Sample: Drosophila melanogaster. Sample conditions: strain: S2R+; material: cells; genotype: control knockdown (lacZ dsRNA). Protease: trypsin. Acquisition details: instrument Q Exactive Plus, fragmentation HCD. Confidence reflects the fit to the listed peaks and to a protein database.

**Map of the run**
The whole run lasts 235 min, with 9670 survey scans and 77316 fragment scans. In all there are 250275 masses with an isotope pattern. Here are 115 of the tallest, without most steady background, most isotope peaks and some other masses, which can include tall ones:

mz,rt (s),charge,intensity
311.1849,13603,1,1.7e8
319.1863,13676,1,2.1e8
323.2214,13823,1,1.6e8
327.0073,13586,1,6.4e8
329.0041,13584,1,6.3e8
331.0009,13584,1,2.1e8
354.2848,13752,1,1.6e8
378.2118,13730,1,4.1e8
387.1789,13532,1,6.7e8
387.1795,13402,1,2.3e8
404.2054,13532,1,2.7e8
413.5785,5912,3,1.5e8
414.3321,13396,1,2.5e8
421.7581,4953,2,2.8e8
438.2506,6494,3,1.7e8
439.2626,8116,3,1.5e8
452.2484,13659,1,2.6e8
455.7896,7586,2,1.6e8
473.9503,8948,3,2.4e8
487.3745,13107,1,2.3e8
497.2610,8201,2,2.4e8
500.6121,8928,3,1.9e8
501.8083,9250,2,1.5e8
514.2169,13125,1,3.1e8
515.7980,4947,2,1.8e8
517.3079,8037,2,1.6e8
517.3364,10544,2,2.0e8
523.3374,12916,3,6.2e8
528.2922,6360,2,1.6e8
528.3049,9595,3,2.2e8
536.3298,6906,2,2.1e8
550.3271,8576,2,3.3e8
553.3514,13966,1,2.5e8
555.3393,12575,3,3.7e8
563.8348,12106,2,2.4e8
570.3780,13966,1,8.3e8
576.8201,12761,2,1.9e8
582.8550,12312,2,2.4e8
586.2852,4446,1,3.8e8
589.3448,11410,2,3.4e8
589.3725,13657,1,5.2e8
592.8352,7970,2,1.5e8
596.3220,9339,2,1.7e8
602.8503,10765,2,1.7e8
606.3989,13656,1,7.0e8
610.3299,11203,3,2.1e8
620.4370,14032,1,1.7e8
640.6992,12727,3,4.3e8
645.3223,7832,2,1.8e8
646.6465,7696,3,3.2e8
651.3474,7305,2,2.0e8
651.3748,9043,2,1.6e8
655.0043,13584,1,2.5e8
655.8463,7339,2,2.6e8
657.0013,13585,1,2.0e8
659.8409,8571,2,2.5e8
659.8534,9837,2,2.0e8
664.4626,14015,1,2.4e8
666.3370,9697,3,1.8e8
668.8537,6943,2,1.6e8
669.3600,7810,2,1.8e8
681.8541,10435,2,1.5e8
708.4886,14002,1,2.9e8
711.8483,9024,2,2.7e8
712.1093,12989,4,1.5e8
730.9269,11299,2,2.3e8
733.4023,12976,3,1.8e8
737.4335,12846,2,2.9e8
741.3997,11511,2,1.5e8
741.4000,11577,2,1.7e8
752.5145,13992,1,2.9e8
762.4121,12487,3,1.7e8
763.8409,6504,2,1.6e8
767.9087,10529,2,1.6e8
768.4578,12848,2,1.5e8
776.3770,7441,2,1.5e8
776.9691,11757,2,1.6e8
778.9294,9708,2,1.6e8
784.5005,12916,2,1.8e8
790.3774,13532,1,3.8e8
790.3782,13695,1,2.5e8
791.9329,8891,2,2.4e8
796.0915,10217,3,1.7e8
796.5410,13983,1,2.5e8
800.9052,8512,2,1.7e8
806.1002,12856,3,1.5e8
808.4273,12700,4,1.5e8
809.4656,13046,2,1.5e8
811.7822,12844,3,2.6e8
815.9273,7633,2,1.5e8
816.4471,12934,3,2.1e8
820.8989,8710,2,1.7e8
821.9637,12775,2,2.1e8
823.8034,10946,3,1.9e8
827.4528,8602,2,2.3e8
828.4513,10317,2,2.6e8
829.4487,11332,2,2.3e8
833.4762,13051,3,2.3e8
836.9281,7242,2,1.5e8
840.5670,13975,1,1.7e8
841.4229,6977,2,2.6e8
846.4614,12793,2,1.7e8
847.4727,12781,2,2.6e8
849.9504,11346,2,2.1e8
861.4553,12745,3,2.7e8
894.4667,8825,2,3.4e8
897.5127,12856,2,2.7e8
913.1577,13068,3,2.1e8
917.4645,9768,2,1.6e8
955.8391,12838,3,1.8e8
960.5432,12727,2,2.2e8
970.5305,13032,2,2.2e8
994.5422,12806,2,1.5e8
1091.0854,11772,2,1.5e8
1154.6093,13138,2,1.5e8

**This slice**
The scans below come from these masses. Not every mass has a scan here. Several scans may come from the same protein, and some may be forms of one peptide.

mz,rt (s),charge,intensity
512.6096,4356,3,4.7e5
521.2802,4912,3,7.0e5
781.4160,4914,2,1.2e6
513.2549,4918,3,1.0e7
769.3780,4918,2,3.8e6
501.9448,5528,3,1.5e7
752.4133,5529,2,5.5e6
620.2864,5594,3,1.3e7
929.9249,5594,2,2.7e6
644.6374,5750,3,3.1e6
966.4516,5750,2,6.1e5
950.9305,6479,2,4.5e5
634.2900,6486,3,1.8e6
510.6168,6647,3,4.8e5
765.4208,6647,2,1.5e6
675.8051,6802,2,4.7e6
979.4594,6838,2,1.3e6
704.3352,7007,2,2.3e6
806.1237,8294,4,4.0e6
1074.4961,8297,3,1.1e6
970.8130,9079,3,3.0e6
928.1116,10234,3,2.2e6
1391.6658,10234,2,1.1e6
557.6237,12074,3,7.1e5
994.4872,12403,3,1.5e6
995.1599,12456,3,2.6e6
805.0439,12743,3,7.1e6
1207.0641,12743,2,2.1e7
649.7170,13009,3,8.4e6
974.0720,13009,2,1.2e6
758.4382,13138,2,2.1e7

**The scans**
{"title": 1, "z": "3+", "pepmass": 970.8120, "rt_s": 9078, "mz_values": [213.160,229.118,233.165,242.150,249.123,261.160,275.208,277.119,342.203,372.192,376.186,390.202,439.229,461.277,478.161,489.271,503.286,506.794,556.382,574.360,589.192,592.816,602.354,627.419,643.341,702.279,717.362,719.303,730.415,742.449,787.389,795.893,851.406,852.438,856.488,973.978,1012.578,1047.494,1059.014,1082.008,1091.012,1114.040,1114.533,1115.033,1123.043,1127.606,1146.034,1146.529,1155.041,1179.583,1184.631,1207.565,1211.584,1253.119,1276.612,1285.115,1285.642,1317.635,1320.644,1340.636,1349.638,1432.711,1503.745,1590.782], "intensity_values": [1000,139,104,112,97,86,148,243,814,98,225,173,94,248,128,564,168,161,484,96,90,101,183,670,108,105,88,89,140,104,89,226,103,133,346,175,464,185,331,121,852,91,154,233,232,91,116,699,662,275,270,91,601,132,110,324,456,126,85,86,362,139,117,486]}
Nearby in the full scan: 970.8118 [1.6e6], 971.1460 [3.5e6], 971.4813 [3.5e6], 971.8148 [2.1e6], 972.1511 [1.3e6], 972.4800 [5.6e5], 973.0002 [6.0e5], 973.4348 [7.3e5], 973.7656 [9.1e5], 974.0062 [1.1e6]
Matched peaks:
b2 213.160
int(VE) 229.118
int(FL-CO) 233.165
int(LQ) 242.150
int(EF-CO) 249.123
int(FL) 261.160
y2 275.208
int(EF) 277.119
b3 342.203
int(EFL-H2O) 372.192
int(VEF) 376.186
int(EFL) 390.202
a4 461.277
int(SM[+15.9949]NE) 478.161
b4 489.271
y10^2+ 506.794
y5 556.382
a5 574.360
y12^2+ 592.816
b5 602.354
y6 627.419
y13^2+ 643.341
b6 730.415
y7 742.449
y16^2+ 795.893
y17^2+ 852.438
y8 856.488
y19^2+ 973.978
y10 1012.578
y20^2+ 1047.494
y21-CH4SO^2+ 1059.014
y21-H2O^2+ 1082.008
y21^2+ 1091.012
y22-CH4SO^2+ 1123.043
y11 1127.606
y22-H2O^2+ 1146.034
y22-NH3^2+ 1146.529
y22^2+ 1155.041
y23-CH4SO^2+ 1179.583
y12 1184.631
b10 1207.565
y23^2+ 1211.584
y24-CH4SO^2+ 1253.119
y24-NH3^2+ 1276.612
y24^2+ 1285.115
y25-CH4SO^2+ 1317.635
b11 1320.644
y25-H2O^2+ 1340.636
y25^2+ 1349.638
y14 1432.711
y15 1503.745
y16 1590.782
Putative peptide: IVEFLQSM[+15.9949]NEISAM[+15.9949]TGDGVNDAPALKK (high)

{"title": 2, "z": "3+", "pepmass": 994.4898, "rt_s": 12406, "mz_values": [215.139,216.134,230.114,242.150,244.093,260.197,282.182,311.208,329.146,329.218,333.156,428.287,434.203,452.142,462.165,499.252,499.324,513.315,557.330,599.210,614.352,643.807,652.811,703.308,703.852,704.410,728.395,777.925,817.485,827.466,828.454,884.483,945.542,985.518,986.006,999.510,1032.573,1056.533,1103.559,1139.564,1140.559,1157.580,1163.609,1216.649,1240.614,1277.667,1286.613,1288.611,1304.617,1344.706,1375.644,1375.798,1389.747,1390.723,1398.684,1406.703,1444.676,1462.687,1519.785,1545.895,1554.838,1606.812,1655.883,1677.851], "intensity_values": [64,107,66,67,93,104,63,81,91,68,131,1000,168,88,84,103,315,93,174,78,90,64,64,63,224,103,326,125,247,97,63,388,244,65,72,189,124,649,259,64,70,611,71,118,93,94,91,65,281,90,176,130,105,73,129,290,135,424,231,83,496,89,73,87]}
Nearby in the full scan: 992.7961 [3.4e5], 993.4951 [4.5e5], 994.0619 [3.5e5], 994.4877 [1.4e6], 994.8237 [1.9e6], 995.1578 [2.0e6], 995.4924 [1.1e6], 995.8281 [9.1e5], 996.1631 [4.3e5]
Matched peaks:
b2 216.134
int(LQ) 242.150
int(NE) 244.093
y2 260.197
int(PAL) 282.182
b3-H2O 311.208
int(VND) 329.146
b3 329.218
b4 428.287
int(SMNE) 462.165
y5 499.324
b5 557.330
y6 614.352
y13-H2O^2+ 643.807
y13^2+ 652.811
b12^2+ 703.852
y7 728.395
b7 817.485
y8 827.466
y9 884.483
b8 945.542
y10 999.510
b9 1032.573
y11 1056.533
y12-H2O 1139.564
y12-NH3 1140.559
y12 1157.580
b10 1163.609
y13-CH4SO 1240.614
b11 1277.667
y13-H2O 1286.613
y13 1304.617
y14 1375.644
y15-CH4SO 1398.684
b12 1406.703
y15-H2O 1444.676
y15 1462.687
b13 1519.785
b14 1606.812
b15 1677.851
Putative peptide: SKIVEFLQSMNEISAM[+15.9949]TGDGVNDAPALK (high)

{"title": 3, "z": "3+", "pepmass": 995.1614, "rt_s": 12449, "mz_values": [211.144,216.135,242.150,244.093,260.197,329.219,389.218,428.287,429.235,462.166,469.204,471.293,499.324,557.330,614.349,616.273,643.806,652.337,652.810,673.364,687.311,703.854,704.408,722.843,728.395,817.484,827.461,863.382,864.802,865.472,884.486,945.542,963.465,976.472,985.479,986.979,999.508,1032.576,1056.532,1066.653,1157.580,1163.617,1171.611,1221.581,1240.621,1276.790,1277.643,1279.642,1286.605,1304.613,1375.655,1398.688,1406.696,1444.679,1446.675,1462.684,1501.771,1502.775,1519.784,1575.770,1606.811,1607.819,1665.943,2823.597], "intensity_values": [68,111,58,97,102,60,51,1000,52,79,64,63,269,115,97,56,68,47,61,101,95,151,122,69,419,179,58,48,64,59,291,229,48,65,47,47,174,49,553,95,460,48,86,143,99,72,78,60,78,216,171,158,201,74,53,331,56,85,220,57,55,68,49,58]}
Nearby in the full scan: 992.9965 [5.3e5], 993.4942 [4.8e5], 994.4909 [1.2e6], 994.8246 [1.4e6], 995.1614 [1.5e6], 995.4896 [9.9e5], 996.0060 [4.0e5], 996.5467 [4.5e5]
Matched peaks:
b2 216.135
int(LQ) 242.150
int(NE) 244.093
y2 260.197
b3 329.219
int(FLQ) 389.218
b4 428.287
int(SMNE) 462.166
y5 499.324
b5 557.330
y6 614.349
y13-H2O^2+ 643.806
y13^2+ 652.810
b12^2+ 703.854
y15-H2O^2+ 722.843
y7 728.395
b7 817.484
y8 827.461
y9 884.486
b8 945.542
b17^2+ 963.465
y10 999.508
b9 1032.576
y11 1056.532
y12 1157.580
b10 1163.617
y13-CH4SO 1240.621
y13-H2O 1286.605
y13 1304.613
y14 1375.655
y15-CH4SO 1398.688
b12 1406.696
y15-H2O 1444.679
y15 1462.684
b13-H2O 1501.771
b13-H2O 13C 1502.775
b13 1519.784
y16 1575.770
b14 1606.811
b14 13C 1607.819
Putative peptide: SKIVEFLQSMNEISAM[+15.9949]TGDGVNDAPALK via the M+2 peak (high)

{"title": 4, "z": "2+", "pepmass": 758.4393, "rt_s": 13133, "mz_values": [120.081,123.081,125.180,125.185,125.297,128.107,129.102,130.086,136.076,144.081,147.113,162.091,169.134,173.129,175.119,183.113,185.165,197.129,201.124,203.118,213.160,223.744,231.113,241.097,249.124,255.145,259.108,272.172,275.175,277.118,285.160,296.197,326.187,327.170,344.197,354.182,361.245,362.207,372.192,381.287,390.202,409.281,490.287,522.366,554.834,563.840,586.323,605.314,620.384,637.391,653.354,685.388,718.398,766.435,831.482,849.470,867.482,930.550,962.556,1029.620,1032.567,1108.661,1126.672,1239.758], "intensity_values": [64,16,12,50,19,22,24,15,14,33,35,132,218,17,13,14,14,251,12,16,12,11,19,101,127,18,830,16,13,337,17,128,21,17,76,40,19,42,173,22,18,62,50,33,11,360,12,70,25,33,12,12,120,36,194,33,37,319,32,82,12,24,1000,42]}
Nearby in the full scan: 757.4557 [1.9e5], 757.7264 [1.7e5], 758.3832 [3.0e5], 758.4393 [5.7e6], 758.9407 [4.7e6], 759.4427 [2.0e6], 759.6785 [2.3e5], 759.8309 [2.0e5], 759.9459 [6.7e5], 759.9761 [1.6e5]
Matched peaks:
immonium F 120.081
y1-H2O 129.102
y1-NH3 130.086
y1 147.113
a1 162.091
int(PV-CO) 169.134
int(SI-CO) 173.129
int(SI-H2O) 183.113
int(VL-CO) 185.165
int(PV) 197.129
int(SI) 201.124
int(VL) 213.160
a2 249.124
b2-H2O 259.108
b2 277.118
int(PVV) 296.197
y3 361.245
a3 362.207
b3-H2O 372.192
b3 390.202
int(IPVV) 409.281
y4 490.287
int(PVVLL) 522.366
y10-H2O^2+ 554.834
y10^2+ 563.840
b5 586.323
y5 605.314
y11^2+ 620.384
int(PVVLLD) 637.391
b6 685.388
y6 718.398
y7 831.482
y8 930.550
y9 1029.620
y10-H2O 1108.661
y10 1126.672
y11 1239.758
Putative peptide: [+42.0106]-FSIPVVLLDETLK (medium)

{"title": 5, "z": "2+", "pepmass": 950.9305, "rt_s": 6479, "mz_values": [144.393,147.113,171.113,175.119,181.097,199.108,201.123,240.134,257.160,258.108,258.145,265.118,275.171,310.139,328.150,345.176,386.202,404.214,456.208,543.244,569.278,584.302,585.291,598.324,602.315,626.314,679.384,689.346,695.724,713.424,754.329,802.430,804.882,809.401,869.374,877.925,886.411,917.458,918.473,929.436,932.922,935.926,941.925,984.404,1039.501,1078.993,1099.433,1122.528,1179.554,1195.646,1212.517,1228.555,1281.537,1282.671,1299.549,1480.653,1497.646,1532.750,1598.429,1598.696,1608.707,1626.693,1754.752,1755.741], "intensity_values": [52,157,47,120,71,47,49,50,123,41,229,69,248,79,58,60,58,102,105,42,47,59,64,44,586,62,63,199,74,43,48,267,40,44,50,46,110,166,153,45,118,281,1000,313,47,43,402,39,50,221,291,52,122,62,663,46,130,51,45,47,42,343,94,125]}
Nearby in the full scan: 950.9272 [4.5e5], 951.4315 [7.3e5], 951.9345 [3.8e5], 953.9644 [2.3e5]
Matched peaks:
y1 147.113
int(PT-CO) 171.113
int(PT-H2O) 181.097
int(PT) 199.108
int(LS) 201.123
y2-H2O 257.160
int(EQ) 258.108
y2-NH3 258.145
a2 265.118
y2 275.171
int(PTE-H2O) 310.139
int(PTE) 328.150
y3-H2O 386.202
y3 404.214
int(PTEQ) 456.208
y5-H2O 584.302
y5-NH3 585.291
y5 602.315
y6 689.346
y7 802.430
y14^2+ 804.882
b7 869.374
y15^2+ 886.411
y8 917.458
p-H2O^2+ 941.925
b8 984.404
b9 1099.433
y10 1179.554
b10 1212.517
b11-H2O 1281.537
b11 1299.549
b13 1497.646
a14 1598.696
b14 1626.693
b15 1754.752
b15 13C 1755.741
Putative peptide: [+42.0106]-SYSGREFDDLSPTEQK (fairly high)

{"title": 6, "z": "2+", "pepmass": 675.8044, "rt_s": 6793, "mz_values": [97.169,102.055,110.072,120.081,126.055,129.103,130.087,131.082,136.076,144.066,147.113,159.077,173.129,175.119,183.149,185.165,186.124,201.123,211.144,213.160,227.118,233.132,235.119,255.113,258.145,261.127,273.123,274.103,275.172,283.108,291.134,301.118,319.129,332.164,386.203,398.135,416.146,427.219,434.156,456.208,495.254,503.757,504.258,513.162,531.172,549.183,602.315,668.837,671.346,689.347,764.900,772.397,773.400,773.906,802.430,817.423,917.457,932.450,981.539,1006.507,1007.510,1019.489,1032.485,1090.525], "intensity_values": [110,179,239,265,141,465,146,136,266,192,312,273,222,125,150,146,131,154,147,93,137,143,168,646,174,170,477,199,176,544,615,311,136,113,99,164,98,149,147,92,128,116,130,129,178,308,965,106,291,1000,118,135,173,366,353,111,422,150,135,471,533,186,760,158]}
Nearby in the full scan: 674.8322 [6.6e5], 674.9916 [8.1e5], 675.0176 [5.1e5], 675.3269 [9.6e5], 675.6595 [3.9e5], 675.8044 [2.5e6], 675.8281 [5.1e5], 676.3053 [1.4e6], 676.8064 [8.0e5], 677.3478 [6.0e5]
Compared with scan 5, the neutral mass is about 550.25 Da lighter. Recurring here: that scan's y1, y2, y5, y6, y7 and y8. Moved by the same mass: that scan's b7 to 319.129 (b2 here), b8 to 434.156 (b3 here), b9 to 549.183 (b4 here).
Matched peaks:
immonium E 102.055
immonium F 120.081
y1-H2O 129.103
y1-NH3 130.087
a1 144.066
y1 147.113
int(LS-CO) 173.129
int(LS) 201.123
y2-NH3 258.145
y2 275.172
a2 291.134
b2-H2O 301.118
b2 319.129
y3-H2O 386.203
b3-H2O 416.146
b3 434.156
int(PTEQ) 456.208
b4-H2O 531.172
b4 549.183
y5 602.315
y6 689.347
y7 802.430
y8 917.457
y9 1032.485
Putative peptide: [+42.0106]-EFDDLSPTEQK (medium)

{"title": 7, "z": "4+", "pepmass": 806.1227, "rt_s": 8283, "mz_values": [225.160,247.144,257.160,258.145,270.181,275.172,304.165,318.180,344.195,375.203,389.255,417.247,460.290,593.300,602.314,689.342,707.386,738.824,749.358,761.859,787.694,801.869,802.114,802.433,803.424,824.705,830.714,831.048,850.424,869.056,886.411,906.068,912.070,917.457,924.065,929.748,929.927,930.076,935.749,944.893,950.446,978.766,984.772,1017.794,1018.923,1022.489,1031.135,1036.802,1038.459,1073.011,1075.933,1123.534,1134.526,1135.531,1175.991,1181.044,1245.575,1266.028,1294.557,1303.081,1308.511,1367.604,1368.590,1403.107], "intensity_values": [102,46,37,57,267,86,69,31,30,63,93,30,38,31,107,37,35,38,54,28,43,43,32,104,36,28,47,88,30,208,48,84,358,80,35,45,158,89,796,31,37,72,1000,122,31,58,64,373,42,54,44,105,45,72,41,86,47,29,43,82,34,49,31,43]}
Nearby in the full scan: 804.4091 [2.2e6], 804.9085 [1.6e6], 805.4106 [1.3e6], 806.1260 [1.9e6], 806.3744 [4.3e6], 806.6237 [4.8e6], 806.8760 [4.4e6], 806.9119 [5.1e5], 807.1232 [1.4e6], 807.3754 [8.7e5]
Compared with scan 5, the neutral mass is about 1320.62 Da heavier. Recurring here: scan 5's y2, y5, y6, y7, y8 and y15^2+.
Matched peaks:
int(VF) 247.144
y2-H2O 257.160
y2-NH3 258.145
b3 270.181
y2 275.172
int(GVF) 304.165
int(VFA) 318.180
int(GVFA) 375.203
a4 389.255
b4 417.247
y5 602.314
y6 689.342
y20^3+ 749.358
y21^3+ 787.694
p-NH3^4+ 801.869
p-NH3^4+ 13C 802.114
y7 802.433
y22^3+ 830.714
y22^3+ 13C 831.048
y23^3+ 869.056
y15^2+ 886.411
y24^3+ 912.070
y8 917.457
y16^2+ 929.927
y25^3+ 935.749
y26^3+ 984.772
y27^3+ 1017.794
y18^2+ 1022.489
y28^3+ 1036.802
y19^2+ 1073.011
y20^2+ 1123.534
y21^2+ 1181.044
y22^2+ 1245.575
y23-NH3^2+ 1294.557
y23^2+ 1303.081
y24^2+ 1367.604
Putative peptide: IGVFAEDEDTTGKSYSGREFDDLSPTEQK (high)

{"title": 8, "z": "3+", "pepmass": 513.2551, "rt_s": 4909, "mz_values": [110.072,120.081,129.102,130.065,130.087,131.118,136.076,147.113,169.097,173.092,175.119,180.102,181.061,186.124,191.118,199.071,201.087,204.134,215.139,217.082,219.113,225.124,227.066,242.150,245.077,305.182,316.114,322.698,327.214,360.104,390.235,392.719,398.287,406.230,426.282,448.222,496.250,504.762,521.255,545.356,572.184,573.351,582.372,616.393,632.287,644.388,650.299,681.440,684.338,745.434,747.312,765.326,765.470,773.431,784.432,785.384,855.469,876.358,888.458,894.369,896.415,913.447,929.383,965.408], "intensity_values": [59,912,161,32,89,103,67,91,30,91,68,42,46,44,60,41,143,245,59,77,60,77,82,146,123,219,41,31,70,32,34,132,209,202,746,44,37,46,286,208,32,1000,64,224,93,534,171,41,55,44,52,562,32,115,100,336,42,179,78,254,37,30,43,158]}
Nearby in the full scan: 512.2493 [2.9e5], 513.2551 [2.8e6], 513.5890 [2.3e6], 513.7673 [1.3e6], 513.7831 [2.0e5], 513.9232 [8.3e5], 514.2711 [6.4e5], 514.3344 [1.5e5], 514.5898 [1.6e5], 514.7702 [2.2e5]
Matched peaks:
immonium F 120.081
y1-H2O 129.102
y1-NH3 130.087
y1 147.113
int(AE-CO) 173.092
y2-H2O 186.124
int(FA-CO) 191.118
int(DT-H2O) 199.071
int(AE) 201.087
y2 204.134
int(DT) 217.082
int(FA) 219.113
int(ED-H2O) 227.066
int(ED) 245.077
y3 305.182
int(AED) 316.114
b6^2+ 322.698
b3 327.214
int(DED) 360.104
a4 398.287
y4 406.230
b4 426.282
y5 521.255
a5 545.356
b5 573.351
a6 616.393
y6-H2O 632.287
b6 644.388
y6 650.299
a7 745.434
y7-H2O 747.312
y7 765.326
b7 773.431
y8-H2O 876.358
b8 888.458
y8 894.369
y9 965.408
Putative peptide: RIGVFAEDEDTTGK (high)
Probable co-eluting peptide: LQTYMSVGK/2 at m/z 513.77, with b2 242.150, y4 390.235, y6 684.338, y7 785.384, y8 913.447

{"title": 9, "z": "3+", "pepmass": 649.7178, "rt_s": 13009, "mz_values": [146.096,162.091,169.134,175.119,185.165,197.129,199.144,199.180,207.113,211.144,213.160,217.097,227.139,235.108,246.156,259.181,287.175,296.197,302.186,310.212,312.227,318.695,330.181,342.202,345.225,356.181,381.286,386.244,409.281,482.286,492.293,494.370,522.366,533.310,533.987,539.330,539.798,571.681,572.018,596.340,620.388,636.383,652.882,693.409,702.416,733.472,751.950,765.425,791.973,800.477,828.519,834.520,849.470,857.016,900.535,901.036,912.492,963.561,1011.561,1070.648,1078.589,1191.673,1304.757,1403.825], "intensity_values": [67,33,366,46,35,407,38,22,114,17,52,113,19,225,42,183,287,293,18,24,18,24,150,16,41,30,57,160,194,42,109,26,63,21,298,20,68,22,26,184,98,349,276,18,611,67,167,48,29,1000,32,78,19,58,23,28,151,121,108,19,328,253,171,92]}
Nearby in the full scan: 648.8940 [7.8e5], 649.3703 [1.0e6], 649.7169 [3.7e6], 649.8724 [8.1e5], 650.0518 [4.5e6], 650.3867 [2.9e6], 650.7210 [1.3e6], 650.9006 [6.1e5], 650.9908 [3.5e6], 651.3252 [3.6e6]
Matched peaks:
int(PV-CO) 169.134
y1 175.119
int(VL-CO) 185.165
int(PV) 197.129
int(VV) 199.144
a2 207.113
int(IP) 211.144
int(VL) 213.160
b2-H2O 217.097
b2 235.108
y2 246.156
int(PVV) 296.197
y5-NH3^2+ 302.186
int(IPV) 310.212
int(VVL) 312.227
b3-H2O 330.181
int(LLD) 342.202
y3 345.225
int(IPVV) 409.281
y8^2+ 482.286
y4 492.293
int(PVVLL) 522.366
y14^3+ 533.987
y9^2+ 539.798
y15^3+ 571.681
y15^3+ 13C 572.018
y10^2+ 596.340
y5 620.388
y11^2+ 652.882
y12-H2O^2+ 693.409
y12^2+ 702.416
y6 733.472
y13^2+ 751.950
y14^2+ 800.477
y7 834.520
y15^2+ 857.016
y16^2+ 900.535
y16^2+ 13C 901.036
y8 963.561
y9 1078.589
y10 1191.673
y11 1304.757
y12 1403.825
Putative peptide: FSIPVVLLDETLKFVAR (high)

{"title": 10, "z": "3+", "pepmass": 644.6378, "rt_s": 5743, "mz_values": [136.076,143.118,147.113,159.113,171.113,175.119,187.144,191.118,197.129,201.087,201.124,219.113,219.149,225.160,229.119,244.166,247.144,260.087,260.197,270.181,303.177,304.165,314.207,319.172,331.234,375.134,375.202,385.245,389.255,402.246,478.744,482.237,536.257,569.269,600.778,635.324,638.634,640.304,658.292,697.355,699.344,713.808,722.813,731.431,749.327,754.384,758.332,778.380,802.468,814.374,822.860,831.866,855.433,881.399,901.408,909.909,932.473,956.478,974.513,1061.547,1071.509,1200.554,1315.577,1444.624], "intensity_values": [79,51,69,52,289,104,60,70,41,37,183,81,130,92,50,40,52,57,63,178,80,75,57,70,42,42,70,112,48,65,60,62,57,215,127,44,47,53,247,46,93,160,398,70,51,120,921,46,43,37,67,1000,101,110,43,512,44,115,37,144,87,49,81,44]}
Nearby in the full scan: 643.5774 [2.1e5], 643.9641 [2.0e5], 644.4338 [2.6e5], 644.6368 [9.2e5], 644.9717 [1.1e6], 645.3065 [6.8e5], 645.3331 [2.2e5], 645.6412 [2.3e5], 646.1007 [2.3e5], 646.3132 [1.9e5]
Compared with scan 7, this peptide measures about 1289.57 Da lighter. Recurring here: scan 7's b3. Shifted by that mass, divided by the ion's charge: that scan's y20^2+ to 478.744 (y9^2+ here), y21^2+ to 536.257 (y10^2+ here), y22^2+ to 600.778 (y11^2+ here), y23^2+ to 658.292 (y12^2+ here), y24^2+ to 722.813 (y13^2+ here).
Matched peaks:
immonium Y 136.076
a2 143.118
b2 171.113
y1 175.119
int(FA-CO) 191.118
int(AE) 201.087
int(FA) 219.113
int(VF-CO) 219.149
int(VF) 247.144
b3 270.181
int(GVF) 304.165
y3 319.172
int(GVFA) 375.202
y9^2+ 478.744
y4 482.237
y10^2+ 536.257
y5 569.269
y11^2+ 600.778
p-H2O^3+ 638.634
y12^2+ 658.292
y13-H2O^2+ 713.808
y13^2+ 722.813
y14-H2O^2+ 749.327
y7 754.384
y14^2+ 758.332
y15-H2O^2+ 822.860
y15^2+ 831.866
y8 855.433
y16^2+ 881.399
y17^2+ 909.909
y9 956.478
y10 1071.509
y11 1200.554
y12 1315.577
y13 1444.624
Putative peptide: IGVFAEDEDTTGKSYSGR (high)

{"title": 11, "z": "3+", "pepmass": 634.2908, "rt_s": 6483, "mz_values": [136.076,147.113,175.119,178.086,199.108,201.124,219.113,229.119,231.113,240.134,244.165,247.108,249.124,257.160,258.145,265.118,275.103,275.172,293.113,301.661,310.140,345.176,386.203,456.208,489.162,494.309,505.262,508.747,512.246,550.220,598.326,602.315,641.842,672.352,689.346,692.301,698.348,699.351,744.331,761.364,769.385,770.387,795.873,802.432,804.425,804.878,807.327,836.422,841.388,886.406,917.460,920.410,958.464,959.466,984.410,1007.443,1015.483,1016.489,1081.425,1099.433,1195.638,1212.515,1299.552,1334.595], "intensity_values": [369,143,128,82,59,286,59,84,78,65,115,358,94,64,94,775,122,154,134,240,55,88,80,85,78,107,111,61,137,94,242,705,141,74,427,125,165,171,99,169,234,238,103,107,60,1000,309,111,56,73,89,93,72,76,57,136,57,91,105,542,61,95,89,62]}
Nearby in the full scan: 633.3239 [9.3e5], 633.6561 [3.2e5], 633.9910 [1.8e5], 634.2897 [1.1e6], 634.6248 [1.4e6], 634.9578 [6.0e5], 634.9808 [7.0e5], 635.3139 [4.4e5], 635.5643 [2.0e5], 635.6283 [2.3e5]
The same neutral mass as scan 5, in a different charge state and at about the same time. Recurring here: that scan's y1, y2, y5, y6, y7, y8, y14^2+ and y15^2+.
Matched peaks:
immonium Y 136.076
y1 147.113
int(PT) 199.108
int(LS) 201.124
int(DL) 229.119
y2-H2O 257.160
y2-NH3 258.145
a2 265.118
b2-H2O 275.103
y2 275.172
b2 293.113
y5^2+ 301.661
y6^2+ 345.176
y3-H2O 386.203
int(PTEQ) 456.208
y4 505.262
b9^2+ 550.220
y5 602.315
y6 689.346
y13^2+ 761.364
y14-H2O^2+ 795.873
y7 802.432
y14^2+ 804.878
y15^2+ 886.406
y8 917.460
b8 984.410
b9-H2O 1081.425
b9 1099.433
b10 1212.515
b11 1299.552
Putative peptide: [+42.0106]-SYSGREFDDLSPTEQK (medium)

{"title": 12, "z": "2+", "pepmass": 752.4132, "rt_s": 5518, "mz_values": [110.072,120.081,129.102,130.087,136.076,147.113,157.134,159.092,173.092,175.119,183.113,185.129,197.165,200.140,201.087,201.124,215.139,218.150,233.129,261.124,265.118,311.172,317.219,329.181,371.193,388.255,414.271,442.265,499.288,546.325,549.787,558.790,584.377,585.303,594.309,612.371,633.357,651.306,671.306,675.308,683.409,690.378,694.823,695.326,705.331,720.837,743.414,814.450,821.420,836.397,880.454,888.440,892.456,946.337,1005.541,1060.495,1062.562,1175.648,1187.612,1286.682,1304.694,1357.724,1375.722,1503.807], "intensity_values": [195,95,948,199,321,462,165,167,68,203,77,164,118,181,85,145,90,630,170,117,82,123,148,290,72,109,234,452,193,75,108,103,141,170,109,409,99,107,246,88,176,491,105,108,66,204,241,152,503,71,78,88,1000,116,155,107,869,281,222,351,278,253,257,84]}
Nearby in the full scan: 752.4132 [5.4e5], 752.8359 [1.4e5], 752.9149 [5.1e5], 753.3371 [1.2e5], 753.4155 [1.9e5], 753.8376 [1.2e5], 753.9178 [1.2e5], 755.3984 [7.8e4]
Matched peaks:
y1-H2O 129.102
y1-NH3 130.087
y1 147.113
int(IA-CO) 157.134
int(TA) 173.092
b2-NH3 183.113
int(IA) 185.129
b2 200.140
int(AE) 201.087
y2-NH3 201.124
y2 218.150
b3-H2O 311.172
y3 317.219
b3 329.181
int(AEIG) 371.193
y4 388.255
a4 414.271
b4 442.265
b5 499.288
y6 546.325
b12-H2O^2+ 549.787
b12^2+ 558.790
a6 584.377
b13-H2O^2+ 585.303
b13^2+ 594.309
b6 612.371
y7 633.357
b7 683.409
y8 690.378
p-H2O^2+ 743.414
b8 814.450
y9 821.420
y10 892.456
y11 1005.541
y12 1062.562
y13 1175.648
b13 1187.612
b14 1286.682
y14 1304.694
b15 1357.724
y15 1375.722
Putative peptide: KAEIGIAMGSGTAVAK (high)

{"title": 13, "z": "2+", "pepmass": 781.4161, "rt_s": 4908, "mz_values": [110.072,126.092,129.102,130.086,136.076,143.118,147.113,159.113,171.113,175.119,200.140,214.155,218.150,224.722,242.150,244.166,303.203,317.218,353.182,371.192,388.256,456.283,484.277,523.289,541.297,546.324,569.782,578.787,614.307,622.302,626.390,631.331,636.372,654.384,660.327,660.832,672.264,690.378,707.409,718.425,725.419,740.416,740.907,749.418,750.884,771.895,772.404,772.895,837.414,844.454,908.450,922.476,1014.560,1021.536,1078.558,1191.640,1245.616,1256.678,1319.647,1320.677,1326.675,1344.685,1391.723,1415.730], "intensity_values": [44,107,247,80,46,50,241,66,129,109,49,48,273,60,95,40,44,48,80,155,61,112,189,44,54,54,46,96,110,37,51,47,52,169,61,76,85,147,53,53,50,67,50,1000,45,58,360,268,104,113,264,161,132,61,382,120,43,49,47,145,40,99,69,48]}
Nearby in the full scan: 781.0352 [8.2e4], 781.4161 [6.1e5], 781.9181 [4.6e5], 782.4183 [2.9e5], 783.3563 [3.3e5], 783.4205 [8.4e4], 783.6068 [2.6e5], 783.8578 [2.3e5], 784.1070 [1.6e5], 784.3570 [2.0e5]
Against scan 12, this peptide measures about 58.01 Da heavier. Shared peaks include that scan's y1, y2, y3, y4, y6 and y8. Moved by the same mass: scan 12's b13 to 1245.616, b14 to 1344.685, b15 to 1415.730.
Matched peaks:
y1-H2O 129.102
y1-NH3 130.086
a1 143.118
y1 147.113
b1 171.113
y2-H2O 200.140
a2 214.155
y2 218.150
b2 242.150
y3 317.218
b3-H2O 353.182
b3 371.192
y4 388.256
a4 456.283
b4 484.277
b5-H2O 523.289
b5 541.297
y6 546.324
b12-H2O^2+ 578.787
b13-H2O^2+ 614.307
a6 626.390
b6-H2O 636.372
b6 654.384
y8 690.378
b7-H2O 707.409
b7 725.419
p-CH4SO^2+ 749.418
p-H2O^2+ 772.404
y9 837.414
y10-CH4SO 844.454
y10 908.450
y12-CH4SO 1014.560
y11 1021.536
y12 1078.558
y13 1191.640
b13 1245.616
y14-CH4SO 1256.678
y14 1320.677
b14-H2O 1326.675
b14 1344.685
y15 1391.723
b15 1415.730
Putative peptide: [+42.0106]-KAEIGIAM[+15.9949]GSGTAVAK (fairly high)

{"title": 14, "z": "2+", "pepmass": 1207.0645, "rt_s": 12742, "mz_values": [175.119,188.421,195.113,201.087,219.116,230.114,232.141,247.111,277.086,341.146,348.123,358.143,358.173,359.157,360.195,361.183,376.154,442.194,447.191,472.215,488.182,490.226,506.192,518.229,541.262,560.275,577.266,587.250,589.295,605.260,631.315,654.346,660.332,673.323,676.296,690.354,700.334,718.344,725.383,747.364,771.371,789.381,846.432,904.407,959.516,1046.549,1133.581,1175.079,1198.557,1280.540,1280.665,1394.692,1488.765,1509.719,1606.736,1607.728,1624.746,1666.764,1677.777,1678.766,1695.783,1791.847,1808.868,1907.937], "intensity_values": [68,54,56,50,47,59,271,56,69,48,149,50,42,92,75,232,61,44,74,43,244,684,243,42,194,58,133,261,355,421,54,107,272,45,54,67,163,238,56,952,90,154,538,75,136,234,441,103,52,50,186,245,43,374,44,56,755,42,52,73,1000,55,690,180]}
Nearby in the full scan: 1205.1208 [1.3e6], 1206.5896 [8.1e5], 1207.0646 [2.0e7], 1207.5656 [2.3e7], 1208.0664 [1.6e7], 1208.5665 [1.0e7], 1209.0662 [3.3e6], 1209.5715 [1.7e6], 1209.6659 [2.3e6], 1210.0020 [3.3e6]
Matched peaks:
y1 175.119
int(AE) 201.087
int(M[+15.9949]V-CO) 219.116
b3 230.114
y2 232.141
int(M[+15.9949]V) 247.111
int(EM[+15.9949]) 277.086
b4-H2O 341.146
int(AEM[+15.9949]) 348.123
int(EM[+15.9949]V-H2O) 358.143
b4 359.157
int(M[+15.9949]VL) 360.195
y3 361.183
int(EM[+15.9949]V) 376.154
b5-CH4SO 442.194
int(AEM[+15.9949]V) 447.191
y4-H2O 472.215
b5-H2O 488.182
y4 490.226
b5 506.192
b6-CH4SO 541.262
a6 577.266
b6-H2O 587.250
y5 589.295
b6 605.260
b7-CH4SO 654.346
y6 660.332
a7 690.354
b7-H2O 700.334
b7 718.344
b8-CH4SO 725.383
y7 747.364
b8-H2O 771.371
b8 789.381
y8 846.432
b9 904.407
y9 959.516
y10 1046.549
y11 1133.581
p-NH3^2+ 1198.557
b12 1280.540
y13 1394.692
y14 1509.719
y15-H2O 1606.736
y15-NH3 1607.728
y15 1624.746
b16 1666.764
y16-H2O 1677.777
y16-NH3 1678.766
y16 1695.783
y17-NH3 1791.847
y17 1808.868
y18 1907.937
Putative peptide: SAAEM[+15.9949]VLADDNFSSIVSAVEEGR (high)

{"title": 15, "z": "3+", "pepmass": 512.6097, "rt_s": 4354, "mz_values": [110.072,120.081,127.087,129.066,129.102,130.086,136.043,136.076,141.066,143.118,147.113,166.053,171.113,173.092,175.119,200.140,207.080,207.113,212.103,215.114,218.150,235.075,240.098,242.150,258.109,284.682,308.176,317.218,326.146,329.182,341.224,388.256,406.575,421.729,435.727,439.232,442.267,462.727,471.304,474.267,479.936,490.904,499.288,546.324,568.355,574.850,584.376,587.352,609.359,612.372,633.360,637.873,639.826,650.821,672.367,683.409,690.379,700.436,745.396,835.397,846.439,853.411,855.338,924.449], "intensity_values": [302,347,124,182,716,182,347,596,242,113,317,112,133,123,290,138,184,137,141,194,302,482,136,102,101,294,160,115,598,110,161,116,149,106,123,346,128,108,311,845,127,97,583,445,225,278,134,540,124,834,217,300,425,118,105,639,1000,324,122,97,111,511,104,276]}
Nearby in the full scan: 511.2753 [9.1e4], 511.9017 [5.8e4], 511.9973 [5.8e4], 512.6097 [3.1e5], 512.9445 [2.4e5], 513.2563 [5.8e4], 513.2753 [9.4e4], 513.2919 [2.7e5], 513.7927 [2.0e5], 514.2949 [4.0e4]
Relative to scan 12, the neutral mass is about 32.00 Da heavier. The peaks in common include scan 12's b7, y1, y2, y3, y4, y6, y7 and y8. Shifted by that mass: that scan's b8 to 846.439, y9 to 853.411, y10 to 924.449.
Matched peaks:
y1-H2O 129.102
y1-NH3 130.086
y1 147.113
b2 200.140
y2 218.150
int(GIA) 242.150
y7-H2O^2+ 308.176
y3 317.218
b3 329.182
y4 388.256
b4 442.267
y10^2+ 462.727
b5 499.288
y6 546.324
a6 584.376
b6 612.372
y7 633.360
y8-H2O 672.367
b7 683.409
y8 690.379
y9-H2O 835.397
b8 846.439
y9 853.411
y10 924.449
Putative peptide: KAEIGIAM[+31.9898]GSGTAVAK (fairly high)

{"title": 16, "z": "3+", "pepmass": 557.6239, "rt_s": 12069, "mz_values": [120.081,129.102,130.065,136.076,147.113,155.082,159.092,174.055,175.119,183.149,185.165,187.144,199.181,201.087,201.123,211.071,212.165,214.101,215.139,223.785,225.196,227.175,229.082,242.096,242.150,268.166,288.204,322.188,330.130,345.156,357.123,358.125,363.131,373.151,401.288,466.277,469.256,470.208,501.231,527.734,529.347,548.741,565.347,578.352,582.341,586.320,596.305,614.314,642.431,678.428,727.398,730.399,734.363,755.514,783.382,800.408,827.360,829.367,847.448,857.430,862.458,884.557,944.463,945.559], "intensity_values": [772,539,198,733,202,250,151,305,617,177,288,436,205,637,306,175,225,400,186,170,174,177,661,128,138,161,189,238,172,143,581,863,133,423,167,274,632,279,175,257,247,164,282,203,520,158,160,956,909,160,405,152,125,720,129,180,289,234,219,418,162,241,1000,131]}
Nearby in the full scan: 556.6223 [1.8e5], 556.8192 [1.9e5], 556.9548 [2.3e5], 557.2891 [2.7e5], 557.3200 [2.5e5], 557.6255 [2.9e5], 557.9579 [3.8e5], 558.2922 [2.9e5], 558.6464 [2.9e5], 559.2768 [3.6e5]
Matched peaks:
immonium F 120.081
immonium W 159.092
y1 175.119
y2 322.188
int(SGW[+31.9898]) 363.131
y3 469.256
b5 501.231
y4 582.341
a6 586.320
b6-H2O 596.305
b6 614.314
b7 727.398
y5-NH3 783.382
y5 800.408
y6 857.430
y7 944.463
Putative peptide: KADEGLISGW[+31.9898]LFFR (fairly high)

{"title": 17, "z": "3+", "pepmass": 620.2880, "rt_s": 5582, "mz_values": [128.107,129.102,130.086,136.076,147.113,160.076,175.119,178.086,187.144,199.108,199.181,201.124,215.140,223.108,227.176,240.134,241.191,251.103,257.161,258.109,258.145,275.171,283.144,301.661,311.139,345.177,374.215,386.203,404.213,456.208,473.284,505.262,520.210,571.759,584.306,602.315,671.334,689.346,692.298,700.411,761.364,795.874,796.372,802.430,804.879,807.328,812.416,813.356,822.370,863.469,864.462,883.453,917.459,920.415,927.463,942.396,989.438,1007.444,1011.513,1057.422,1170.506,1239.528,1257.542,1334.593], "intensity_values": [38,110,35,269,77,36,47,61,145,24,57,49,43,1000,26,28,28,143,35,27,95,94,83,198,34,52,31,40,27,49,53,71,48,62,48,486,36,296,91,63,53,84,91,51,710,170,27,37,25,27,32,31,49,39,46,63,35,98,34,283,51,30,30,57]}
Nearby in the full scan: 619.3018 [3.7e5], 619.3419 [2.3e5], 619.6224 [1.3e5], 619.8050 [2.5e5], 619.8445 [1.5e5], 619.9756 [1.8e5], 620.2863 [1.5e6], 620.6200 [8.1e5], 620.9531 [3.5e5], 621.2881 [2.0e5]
Compared with scan 5, this peptide measures about 42.00 Da lighter. Recurring here: scan 5's y1, y2, y3, y5, y6, y7, y8 and y14^2+. Moved by the same mass: scan 5's b8 to 942.396, b9 to 1057.422, b10 to 1170.506, b11 to 1257.542.
Matched peaks:
y1-H2O 129.102
y1-NH3 130.086
immonium Y 136.076
y1 147.113
int(PT) 199.108
int(LS) 201.124
a2 223.108
b2 251.103
y2-H2O 257.161
int(EQ) 258.109
y2-NH3 258.145
y2 275.171
y5^2+ 301.661
y6^2+ 345.177
y3-H2O 386.203
y3 404.213
int(PTEQ) 456.208
y4 505.262
b9-H2O^2+ 520.210
y5-H2O 584.306
y5 602.315
y6-H2O 671.334
y6 689.346
y13^2+ 761.364
y14-H2O^2+ 795.874
y14-NH3^2+ 796.372
y7 802.430
y14^2+ 804.879
y8 917.459
b8 942.396
b9 1057.422
b10 1170.506
b11-H2O 1239.528
b11 1257.542
Putative peptide: SYSGREFDDLSPTEQK (high)

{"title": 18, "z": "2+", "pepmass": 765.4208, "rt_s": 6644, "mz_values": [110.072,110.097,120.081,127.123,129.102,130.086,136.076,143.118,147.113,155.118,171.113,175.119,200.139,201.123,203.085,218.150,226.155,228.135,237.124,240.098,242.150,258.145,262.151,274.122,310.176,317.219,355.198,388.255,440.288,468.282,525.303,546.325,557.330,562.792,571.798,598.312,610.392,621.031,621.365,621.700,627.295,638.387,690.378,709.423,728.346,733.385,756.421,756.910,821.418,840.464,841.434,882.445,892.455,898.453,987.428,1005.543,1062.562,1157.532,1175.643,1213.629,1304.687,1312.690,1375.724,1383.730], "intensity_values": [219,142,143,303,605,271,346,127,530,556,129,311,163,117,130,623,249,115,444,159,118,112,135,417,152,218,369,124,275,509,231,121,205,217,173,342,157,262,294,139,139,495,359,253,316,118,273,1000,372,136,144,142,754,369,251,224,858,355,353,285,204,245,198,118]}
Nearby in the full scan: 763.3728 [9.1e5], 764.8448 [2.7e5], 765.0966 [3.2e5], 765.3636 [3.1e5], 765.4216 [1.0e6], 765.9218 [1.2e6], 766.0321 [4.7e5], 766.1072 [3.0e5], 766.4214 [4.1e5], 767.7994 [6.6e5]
Compared with scan 12, the neutral mass is about 26.02 Da heavier. Recurring here: scan 12's y8, y9, y10, y11, y12, y13, y14 and y15. Moved by the same mass: scan 12's b2 to 226.155, b3 to 355.198, b4 to 468.282, b5 to 525.303, b6 to 638.387.
Matched peaks:
a1 127.123
y1-H2O 129.102
y1-NH3 130.086
int(IG-CO) 143.118
y1 147.113
b1 155.118
int(IG) 171.113
y2-H2O 200.139
y2-NH3 201.123
int(AM) 203.085
y2 218.150
b2 226.155
int(GIA) 242.150
y3 317.219
b3 355.198
y4 388.255
a4 440.288
b4 468.282
b5 525.303
y6 546.325
b12-H2O^2+ 562.792
b12^2+ 571.798
b13-H2O^2+ 598.312
a6 610.392
b6-NH3 621.365
b6 638.387
y8 690.378
b7 709.423
p-H2O^2+ 756.421
p-NH3^2+ 756.910
y9 821.418
b8 840.464
y10 892.455
y11 1005.543
y12 1062.562
y13 1175.643
b13 1213.629
y14 1304.687
b14 1312.690
y15 1375.724
b15 1383.730
Putative peptide: [+26.0157]-KAEIGIAMGSGTAVAK (fairly high)

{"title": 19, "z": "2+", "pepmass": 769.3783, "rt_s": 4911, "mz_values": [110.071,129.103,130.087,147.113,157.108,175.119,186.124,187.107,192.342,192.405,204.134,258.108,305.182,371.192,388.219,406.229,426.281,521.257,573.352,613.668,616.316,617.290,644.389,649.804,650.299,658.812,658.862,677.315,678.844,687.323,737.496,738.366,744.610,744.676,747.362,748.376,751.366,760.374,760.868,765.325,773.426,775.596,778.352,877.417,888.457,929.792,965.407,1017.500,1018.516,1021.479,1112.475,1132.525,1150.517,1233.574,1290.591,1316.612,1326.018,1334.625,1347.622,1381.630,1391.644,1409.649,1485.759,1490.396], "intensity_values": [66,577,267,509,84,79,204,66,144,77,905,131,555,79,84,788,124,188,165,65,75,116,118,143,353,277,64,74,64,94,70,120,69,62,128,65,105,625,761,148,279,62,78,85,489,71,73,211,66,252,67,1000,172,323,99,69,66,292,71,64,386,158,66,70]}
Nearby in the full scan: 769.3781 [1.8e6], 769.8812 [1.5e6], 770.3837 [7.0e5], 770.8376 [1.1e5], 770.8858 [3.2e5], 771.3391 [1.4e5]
Same neutral mass as scan 8, at another charge and at about the same time. The peaks in common include that scan's y1, y2, y3, y4, y5, y6, y7 and y9.
Matched peaks:
y1-H2O 129.103
y1-NH3 130.087
y1 147.113
y2-H2O 186.124
y2-NH3 187.107
y2 204.134
y3 305.182
y4-H2O 388.219
y4 406.229
b4 426.281
y5 521.257
b5 573.352
b11^2+ 617.290
b6 644.389
y6 650.299
b12-H2O^2+ 658.812
b13-H2O^2+ 687.323
p-H2O^2+ 760.374
p-NH3^2+ 760.868
y7 765.325
b7 773.426
b8 888.457
y9 965.407
b9 1017.500
y10 1112.475
b10 1132.525
b11 1233.574
b12-H2O 1316.612
b12 1334.625
b13 1391.644
Putative peptide: RIGVFAEDEDTTGK (high)
Probable co-eluting peptide: TSSIEGSVTMNGAER/2 at m/z 769.86, with y1 175.119, y7 778.352, y8 877.417, y10 1021.479, y11 1150.517

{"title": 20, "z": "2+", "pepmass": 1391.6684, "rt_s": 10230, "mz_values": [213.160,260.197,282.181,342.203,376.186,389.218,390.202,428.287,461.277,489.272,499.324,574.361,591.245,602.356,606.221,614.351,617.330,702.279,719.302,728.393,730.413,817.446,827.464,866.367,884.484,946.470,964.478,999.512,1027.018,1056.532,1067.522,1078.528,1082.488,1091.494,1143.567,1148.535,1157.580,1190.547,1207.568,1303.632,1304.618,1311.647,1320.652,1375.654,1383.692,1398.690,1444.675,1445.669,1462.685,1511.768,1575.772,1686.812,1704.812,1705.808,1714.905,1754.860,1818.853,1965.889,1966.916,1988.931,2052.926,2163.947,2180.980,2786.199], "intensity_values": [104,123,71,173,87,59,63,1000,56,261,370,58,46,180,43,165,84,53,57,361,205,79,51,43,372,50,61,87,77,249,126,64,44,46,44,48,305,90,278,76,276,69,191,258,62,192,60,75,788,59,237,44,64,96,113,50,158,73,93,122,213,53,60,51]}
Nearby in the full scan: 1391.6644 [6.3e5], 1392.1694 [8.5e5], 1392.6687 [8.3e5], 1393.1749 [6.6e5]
Relative to scan 1, this peptide measures about 128.09 Da lighter. Shared peaks include scan 1's b2, b3, b4, b5, b6, b10 and b11. Shifted by that mass: scan 1's y5 to 428.287 (y4 here), y6 to 499.324 (y5 here), y7 to 614.351 (y6 here), y8 to 728.393 (y7 here), y10 to 884.484 (y9 here).
Matched peaks:
b2 213.160
y2 260.197
int(PAL) 282.181
b3 342.203
int(VEF) 376.186
int(FLQ) 389.218
int(EFL) 390.202
y4 428.287
a4 461.277
b4 489.272
y5 499.324
a5 574.361
b5 602.356
y6 614.351
y7 728.393
b6 730.413
b7 817.446
y8 827.464
y9 884.484
b8-H2O 946.470
b8 964.478
y10 999.512
y11 1056.532
b9 1078.528
y21-NH3^2+ 1082.488
b10-CH4SO 1143.567
y12 1157.580
b10-NH3 1190.547
b10 1207.568
b11-NH3 1303.632
y13 1304.618
y14-CH4SO 1311.647
b11 1320.652
y14 1375.654
y15-CH4SO 1398.690
y15-H2O 1444.675
y15-NH3 1445.669
y15 1462.685
y16-CH4SO 1511.768
y16 1575.772
y17-H2O 1686.812
y17 1704.812
y17 13C 1705.808
y18-CH4SO 1754.860
y18 1818.853
y19 1965.889
y20-CH4SO 1988.931
y20 2052.926
y21-NH3 2163.947
y21 2180.980
Putative peptide: IVEFLQSM[+15.9949]NEISAM[+15.9949]TGDGVNDAPALK (high)

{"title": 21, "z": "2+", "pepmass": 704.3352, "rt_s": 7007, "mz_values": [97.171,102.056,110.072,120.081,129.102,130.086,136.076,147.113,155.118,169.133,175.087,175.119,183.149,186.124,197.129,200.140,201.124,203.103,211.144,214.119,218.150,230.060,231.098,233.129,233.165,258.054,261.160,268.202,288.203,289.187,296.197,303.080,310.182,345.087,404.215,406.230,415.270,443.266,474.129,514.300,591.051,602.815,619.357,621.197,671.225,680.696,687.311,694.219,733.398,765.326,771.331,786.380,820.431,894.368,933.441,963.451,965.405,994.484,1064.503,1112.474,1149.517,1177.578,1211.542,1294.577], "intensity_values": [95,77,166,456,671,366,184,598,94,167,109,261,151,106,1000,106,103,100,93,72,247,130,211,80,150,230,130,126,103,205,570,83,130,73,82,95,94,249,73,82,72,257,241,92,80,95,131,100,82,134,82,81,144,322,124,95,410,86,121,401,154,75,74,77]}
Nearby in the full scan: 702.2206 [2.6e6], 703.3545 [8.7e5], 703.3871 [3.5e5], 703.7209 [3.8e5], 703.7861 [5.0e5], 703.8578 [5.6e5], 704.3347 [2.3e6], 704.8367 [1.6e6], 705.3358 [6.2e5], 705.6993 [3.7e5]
Compared with scan 19, the neutral mass is about 130.09 Da lighter. Recurring here: that scan's y1, y4, y7, y9 and y10. Moved by the same mass: that scan's b4 to 296.197 (b3 here), b5 to 443.266 (b4 here), b6 to 514.300 (b5 here).
Matched peaks:
immonium E 102.056
immonium F 120.081
y1-H2O 129.102
y1-NH3 130.086
y1 147.113
a2 169.133
y2-H2O 186.124
b2 197.129
int(TT) 203.103
a3 268.202
b3 296.197
y4 406.230
a4 415.270
b4 443.266
b5 514.300
y7 765.326
y8 894.368
y9 965.405
y10 1112.474
y11 1211.542
Putative peptide: [+26.0157]-IGVFAEDEDTTGK (medium)

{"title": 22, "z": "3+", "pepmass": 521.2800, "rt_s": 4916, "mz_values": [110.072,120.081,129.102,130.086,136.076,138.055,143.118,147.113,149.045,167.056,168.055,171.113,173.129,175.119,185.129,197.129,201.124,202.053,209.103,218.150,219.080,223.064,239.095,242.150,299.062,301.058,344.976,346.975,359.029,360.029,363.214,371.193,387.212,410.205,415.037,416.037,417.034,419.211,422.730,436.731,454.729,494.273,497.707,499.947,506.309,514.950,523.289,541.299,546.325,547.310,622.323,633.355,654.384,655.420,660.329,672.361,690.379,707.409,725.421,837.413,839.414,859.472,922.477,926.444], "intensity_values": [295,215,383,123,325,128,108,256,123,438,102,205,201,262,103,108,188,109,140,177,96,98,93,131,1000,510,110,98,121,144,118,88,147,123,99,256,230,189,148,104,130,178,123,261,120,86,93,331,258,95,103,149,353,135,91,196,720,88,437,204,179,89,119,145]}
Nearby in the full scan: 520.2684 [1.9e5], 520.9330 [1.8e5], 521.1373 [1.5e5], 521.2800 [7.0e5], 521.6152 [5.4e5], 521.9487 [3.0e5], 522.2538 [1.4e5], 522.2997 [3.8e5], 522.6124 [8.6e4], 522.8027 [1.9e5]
Same neutral mass as scan 13, at another charge and at about the same time. Recurring here: that scan's b5, b6, b7, y1, y2, y6, y8 and y9.
Matched peaks:
y1-H2O 129.102
y1-NH3 130.086
a1 143.118
y1 147.113
b1 171.113
y2-NH3 201.124
y2 218.150
b2 242.150
b7^2+ 363.214
b3 371.193
y9-CH4SO^2+ 387.212
y9-H2O^2+ 410.205
y9^2+ 419.211
y10-CH4SO^2+ 422.730
b8^2+ 436.731
y10^2+ 454.729
p-CH4SO^3+ 499.947
b5-H2O 523.289
b5 541.299
y6 546.325
y7 633.355
b6 654.384
y8 690.379
b7-H2O 707.409
b7 725.421
y9 837.413
Putative peptide: [+42.0106]-KAEIGIAM[+15.9949]GSGTAVAK (fairly high)

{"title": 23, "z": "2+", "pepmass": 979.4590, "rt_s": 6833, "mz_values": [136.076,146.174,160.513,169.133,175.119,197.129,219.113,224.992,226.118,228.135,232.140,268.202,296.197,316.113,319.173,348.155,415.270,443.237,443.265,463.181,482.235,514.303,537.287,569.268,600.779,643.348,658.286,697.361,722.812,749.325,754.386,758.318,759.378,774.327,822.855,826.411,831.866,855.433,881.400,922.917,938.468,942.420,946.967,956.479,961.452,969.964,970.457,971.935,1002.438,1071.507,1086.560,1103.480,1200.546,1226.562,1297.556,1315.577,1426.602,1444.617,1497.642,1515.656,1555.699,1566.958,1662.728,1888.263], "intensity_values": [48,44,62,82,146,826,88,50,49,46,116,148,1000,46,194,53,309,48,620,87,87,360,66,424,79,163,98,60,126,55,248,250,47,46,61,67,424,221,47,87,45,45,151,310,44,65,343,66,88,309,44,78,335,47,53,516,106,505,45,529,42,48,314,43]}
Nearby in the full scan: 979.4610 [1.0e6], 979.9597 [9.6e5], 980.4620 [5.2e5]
Against scan 10, this peptide measures about 26.01 Da heavier. Shared peaks include that scan's y11, y11^2+, y12, y12^2+, y13, y13^2+, y15^2+ and y16^2+. Shifted by that mass: scan 10's b2 to 197.129, b3 to 296.197.
Matched peaks:
immonium Y 136.076
a2 169.133
y1 175.119
b2 197.129
int(FA) 219.113
y2 232.140
a3 268.202
b3 296.197
int(AED) 316.113
y3 319.173
int(FAE) 348.155
a4 415.270
b4 443.265
int(FAED) 463.181
y4 482.235
b5 514.303
y5 569.268
y11^2+ 600.779
b6 643.348
y12^2+ 658.286
y6 697.361
y13^2+ 722.812
y14-H2O^2+ 749.325
y7 754.386
y15-H2O^2+ 822.855
y15^2+ 831.866
y8 855.433
y16^2+ 881.400
y9-H2O 938.468
y9 956.479
p-H2O^2+ 970.457
b9 1002.438
y10 1071.507
b10 1103.480
y11 1200.546
y12-H2O 1297.556
y12 1315.577
y13-H2O 1426.602
y13 1444.617
y14-H2O 1497.642
y14 1515.656
y15 1662.728
Putative peptide: [+26.0157]-IGVFAEDEDTTGKSYSGR (fairly high)

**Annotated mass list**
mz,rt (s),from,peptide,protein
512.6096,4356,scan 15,KAEIGIAM[+31.9898]GSGTAVAK,SERCA
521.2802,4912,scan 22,[+42.0106]-KAEIGIAM[+15.9949]GSGTAVAK,SERCA
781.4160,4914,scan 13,[+42.0106]-KAEIGIAM[+15.9949]GSGTAVAK,SERCA
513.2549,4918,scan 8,RIGVFAEDEDTTGK,SERCA
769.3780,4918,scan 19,RIGVFAEDEDTTGK,SERCA
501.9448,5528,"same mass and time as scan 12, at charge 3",KAEIGIAMGSGTAVAK,SERCA
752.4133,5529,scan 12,KAEIGIAMGSGTAVAK,SERCA
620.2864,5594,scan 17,SYSGREFDDLSPTEQK,SERCA
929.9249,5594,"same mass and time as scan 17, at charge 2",SYSGREFDDLSPTEQK,SERCA
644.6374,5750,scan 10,IGVFAEDEDTTGKSYSGR,SERCA
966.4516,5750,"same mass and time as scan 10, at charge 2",IGVFAEDEDTTGKSYSGR,SERCA
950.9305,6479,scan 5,[+42.0106]-SYSGREFDDLSPTEQK,SERCA
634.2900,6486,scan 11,[+42.0106]-SYSGREFDDLSPTEQK (uncertain),"SERCA, if the peptide is right"
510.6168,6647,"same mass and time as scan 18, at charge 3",[+26.0157]-KAEIGIAMGSGTAVAK,SERCA
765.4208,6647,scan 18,[+26.0157]-KAEIGIAMGSGTAVAK,SERCA
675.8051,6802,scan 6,[+42.0106]-EFDDLSPTEQK (uncertain),"SERCA, if the peptide is right"
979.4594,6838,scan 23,[+26.0157]-IGVFAEDEDTTGKSYSGR,SERCA
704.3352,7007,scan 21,[+26.0157]-IGVFAEDEDTTGK (uncertain),"SERCA, if the peptide is right"
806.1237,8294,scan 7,IGVFAEDEDTTGKSYSGREFDDLSPTEQK,SERCA
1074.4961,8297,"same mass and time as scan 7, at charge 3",IGVFAEDEDTTGKSYSGREFDDLSPTEQK,SERCA
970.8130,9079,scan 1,IVEFLQSM[+15.9949]NEISAM[+15.9949]TGDGVNDAPALKK,SERCA
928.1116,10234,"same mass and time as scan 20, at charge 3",IVEFLQSM[+15.9949]NEISAM[+15.9949]TGDGVNDAPALK,SERCA
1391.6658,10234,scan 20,IVEFLQSM[+15.9949]NEISAM[+15.9949]TGDGVNDAPALK,SERCA
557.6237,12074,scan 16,KADEGLISGW[+31.9898]LFFR,SERCA
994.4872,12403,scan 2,SKIVEFLQSMNEISAM[+15.9949]TGDGVNDAPALK,SERCA
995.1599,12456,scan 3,SKIVEFLQSMNEISAM[+15.9949]TGDGVNDAPALK via the M+2 peak,SERCA
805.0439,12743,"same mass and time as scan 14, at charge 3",SAAEM[+15.9949]VLADDNFSSIVSAVEEGR,SERCA
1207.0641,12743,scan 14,SAAEM[+15.9949]VLADDNFSSIVSAVEEGR,SERCA
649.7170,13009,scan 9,FSIPVVLLDETLKFVAR,SERCA
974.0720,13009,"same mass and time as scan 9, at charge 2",FSIPVVLLDETLKFVAR,SERCA
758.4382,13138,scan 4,[+42.0106]-FSIPVVLLDETLK (uncertain),"SERCA, if the peptide is right"

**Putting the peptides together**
- Scans 1, 2, 3, 5, 7, 8, 9, 10, 12, 13, 14, 15, 16, 17, 18, 19, 20, 22 and 23: 11 peptides of Calcium-transporting ATPase sarcoplasmic/endoplasmic reticulum type (SERCA, P22700). These scans cover residues 638-667, 685-751, 823-836 and 973-989 of its 1020 residues. Scans 4, 6, 11 and 21 may belong here too.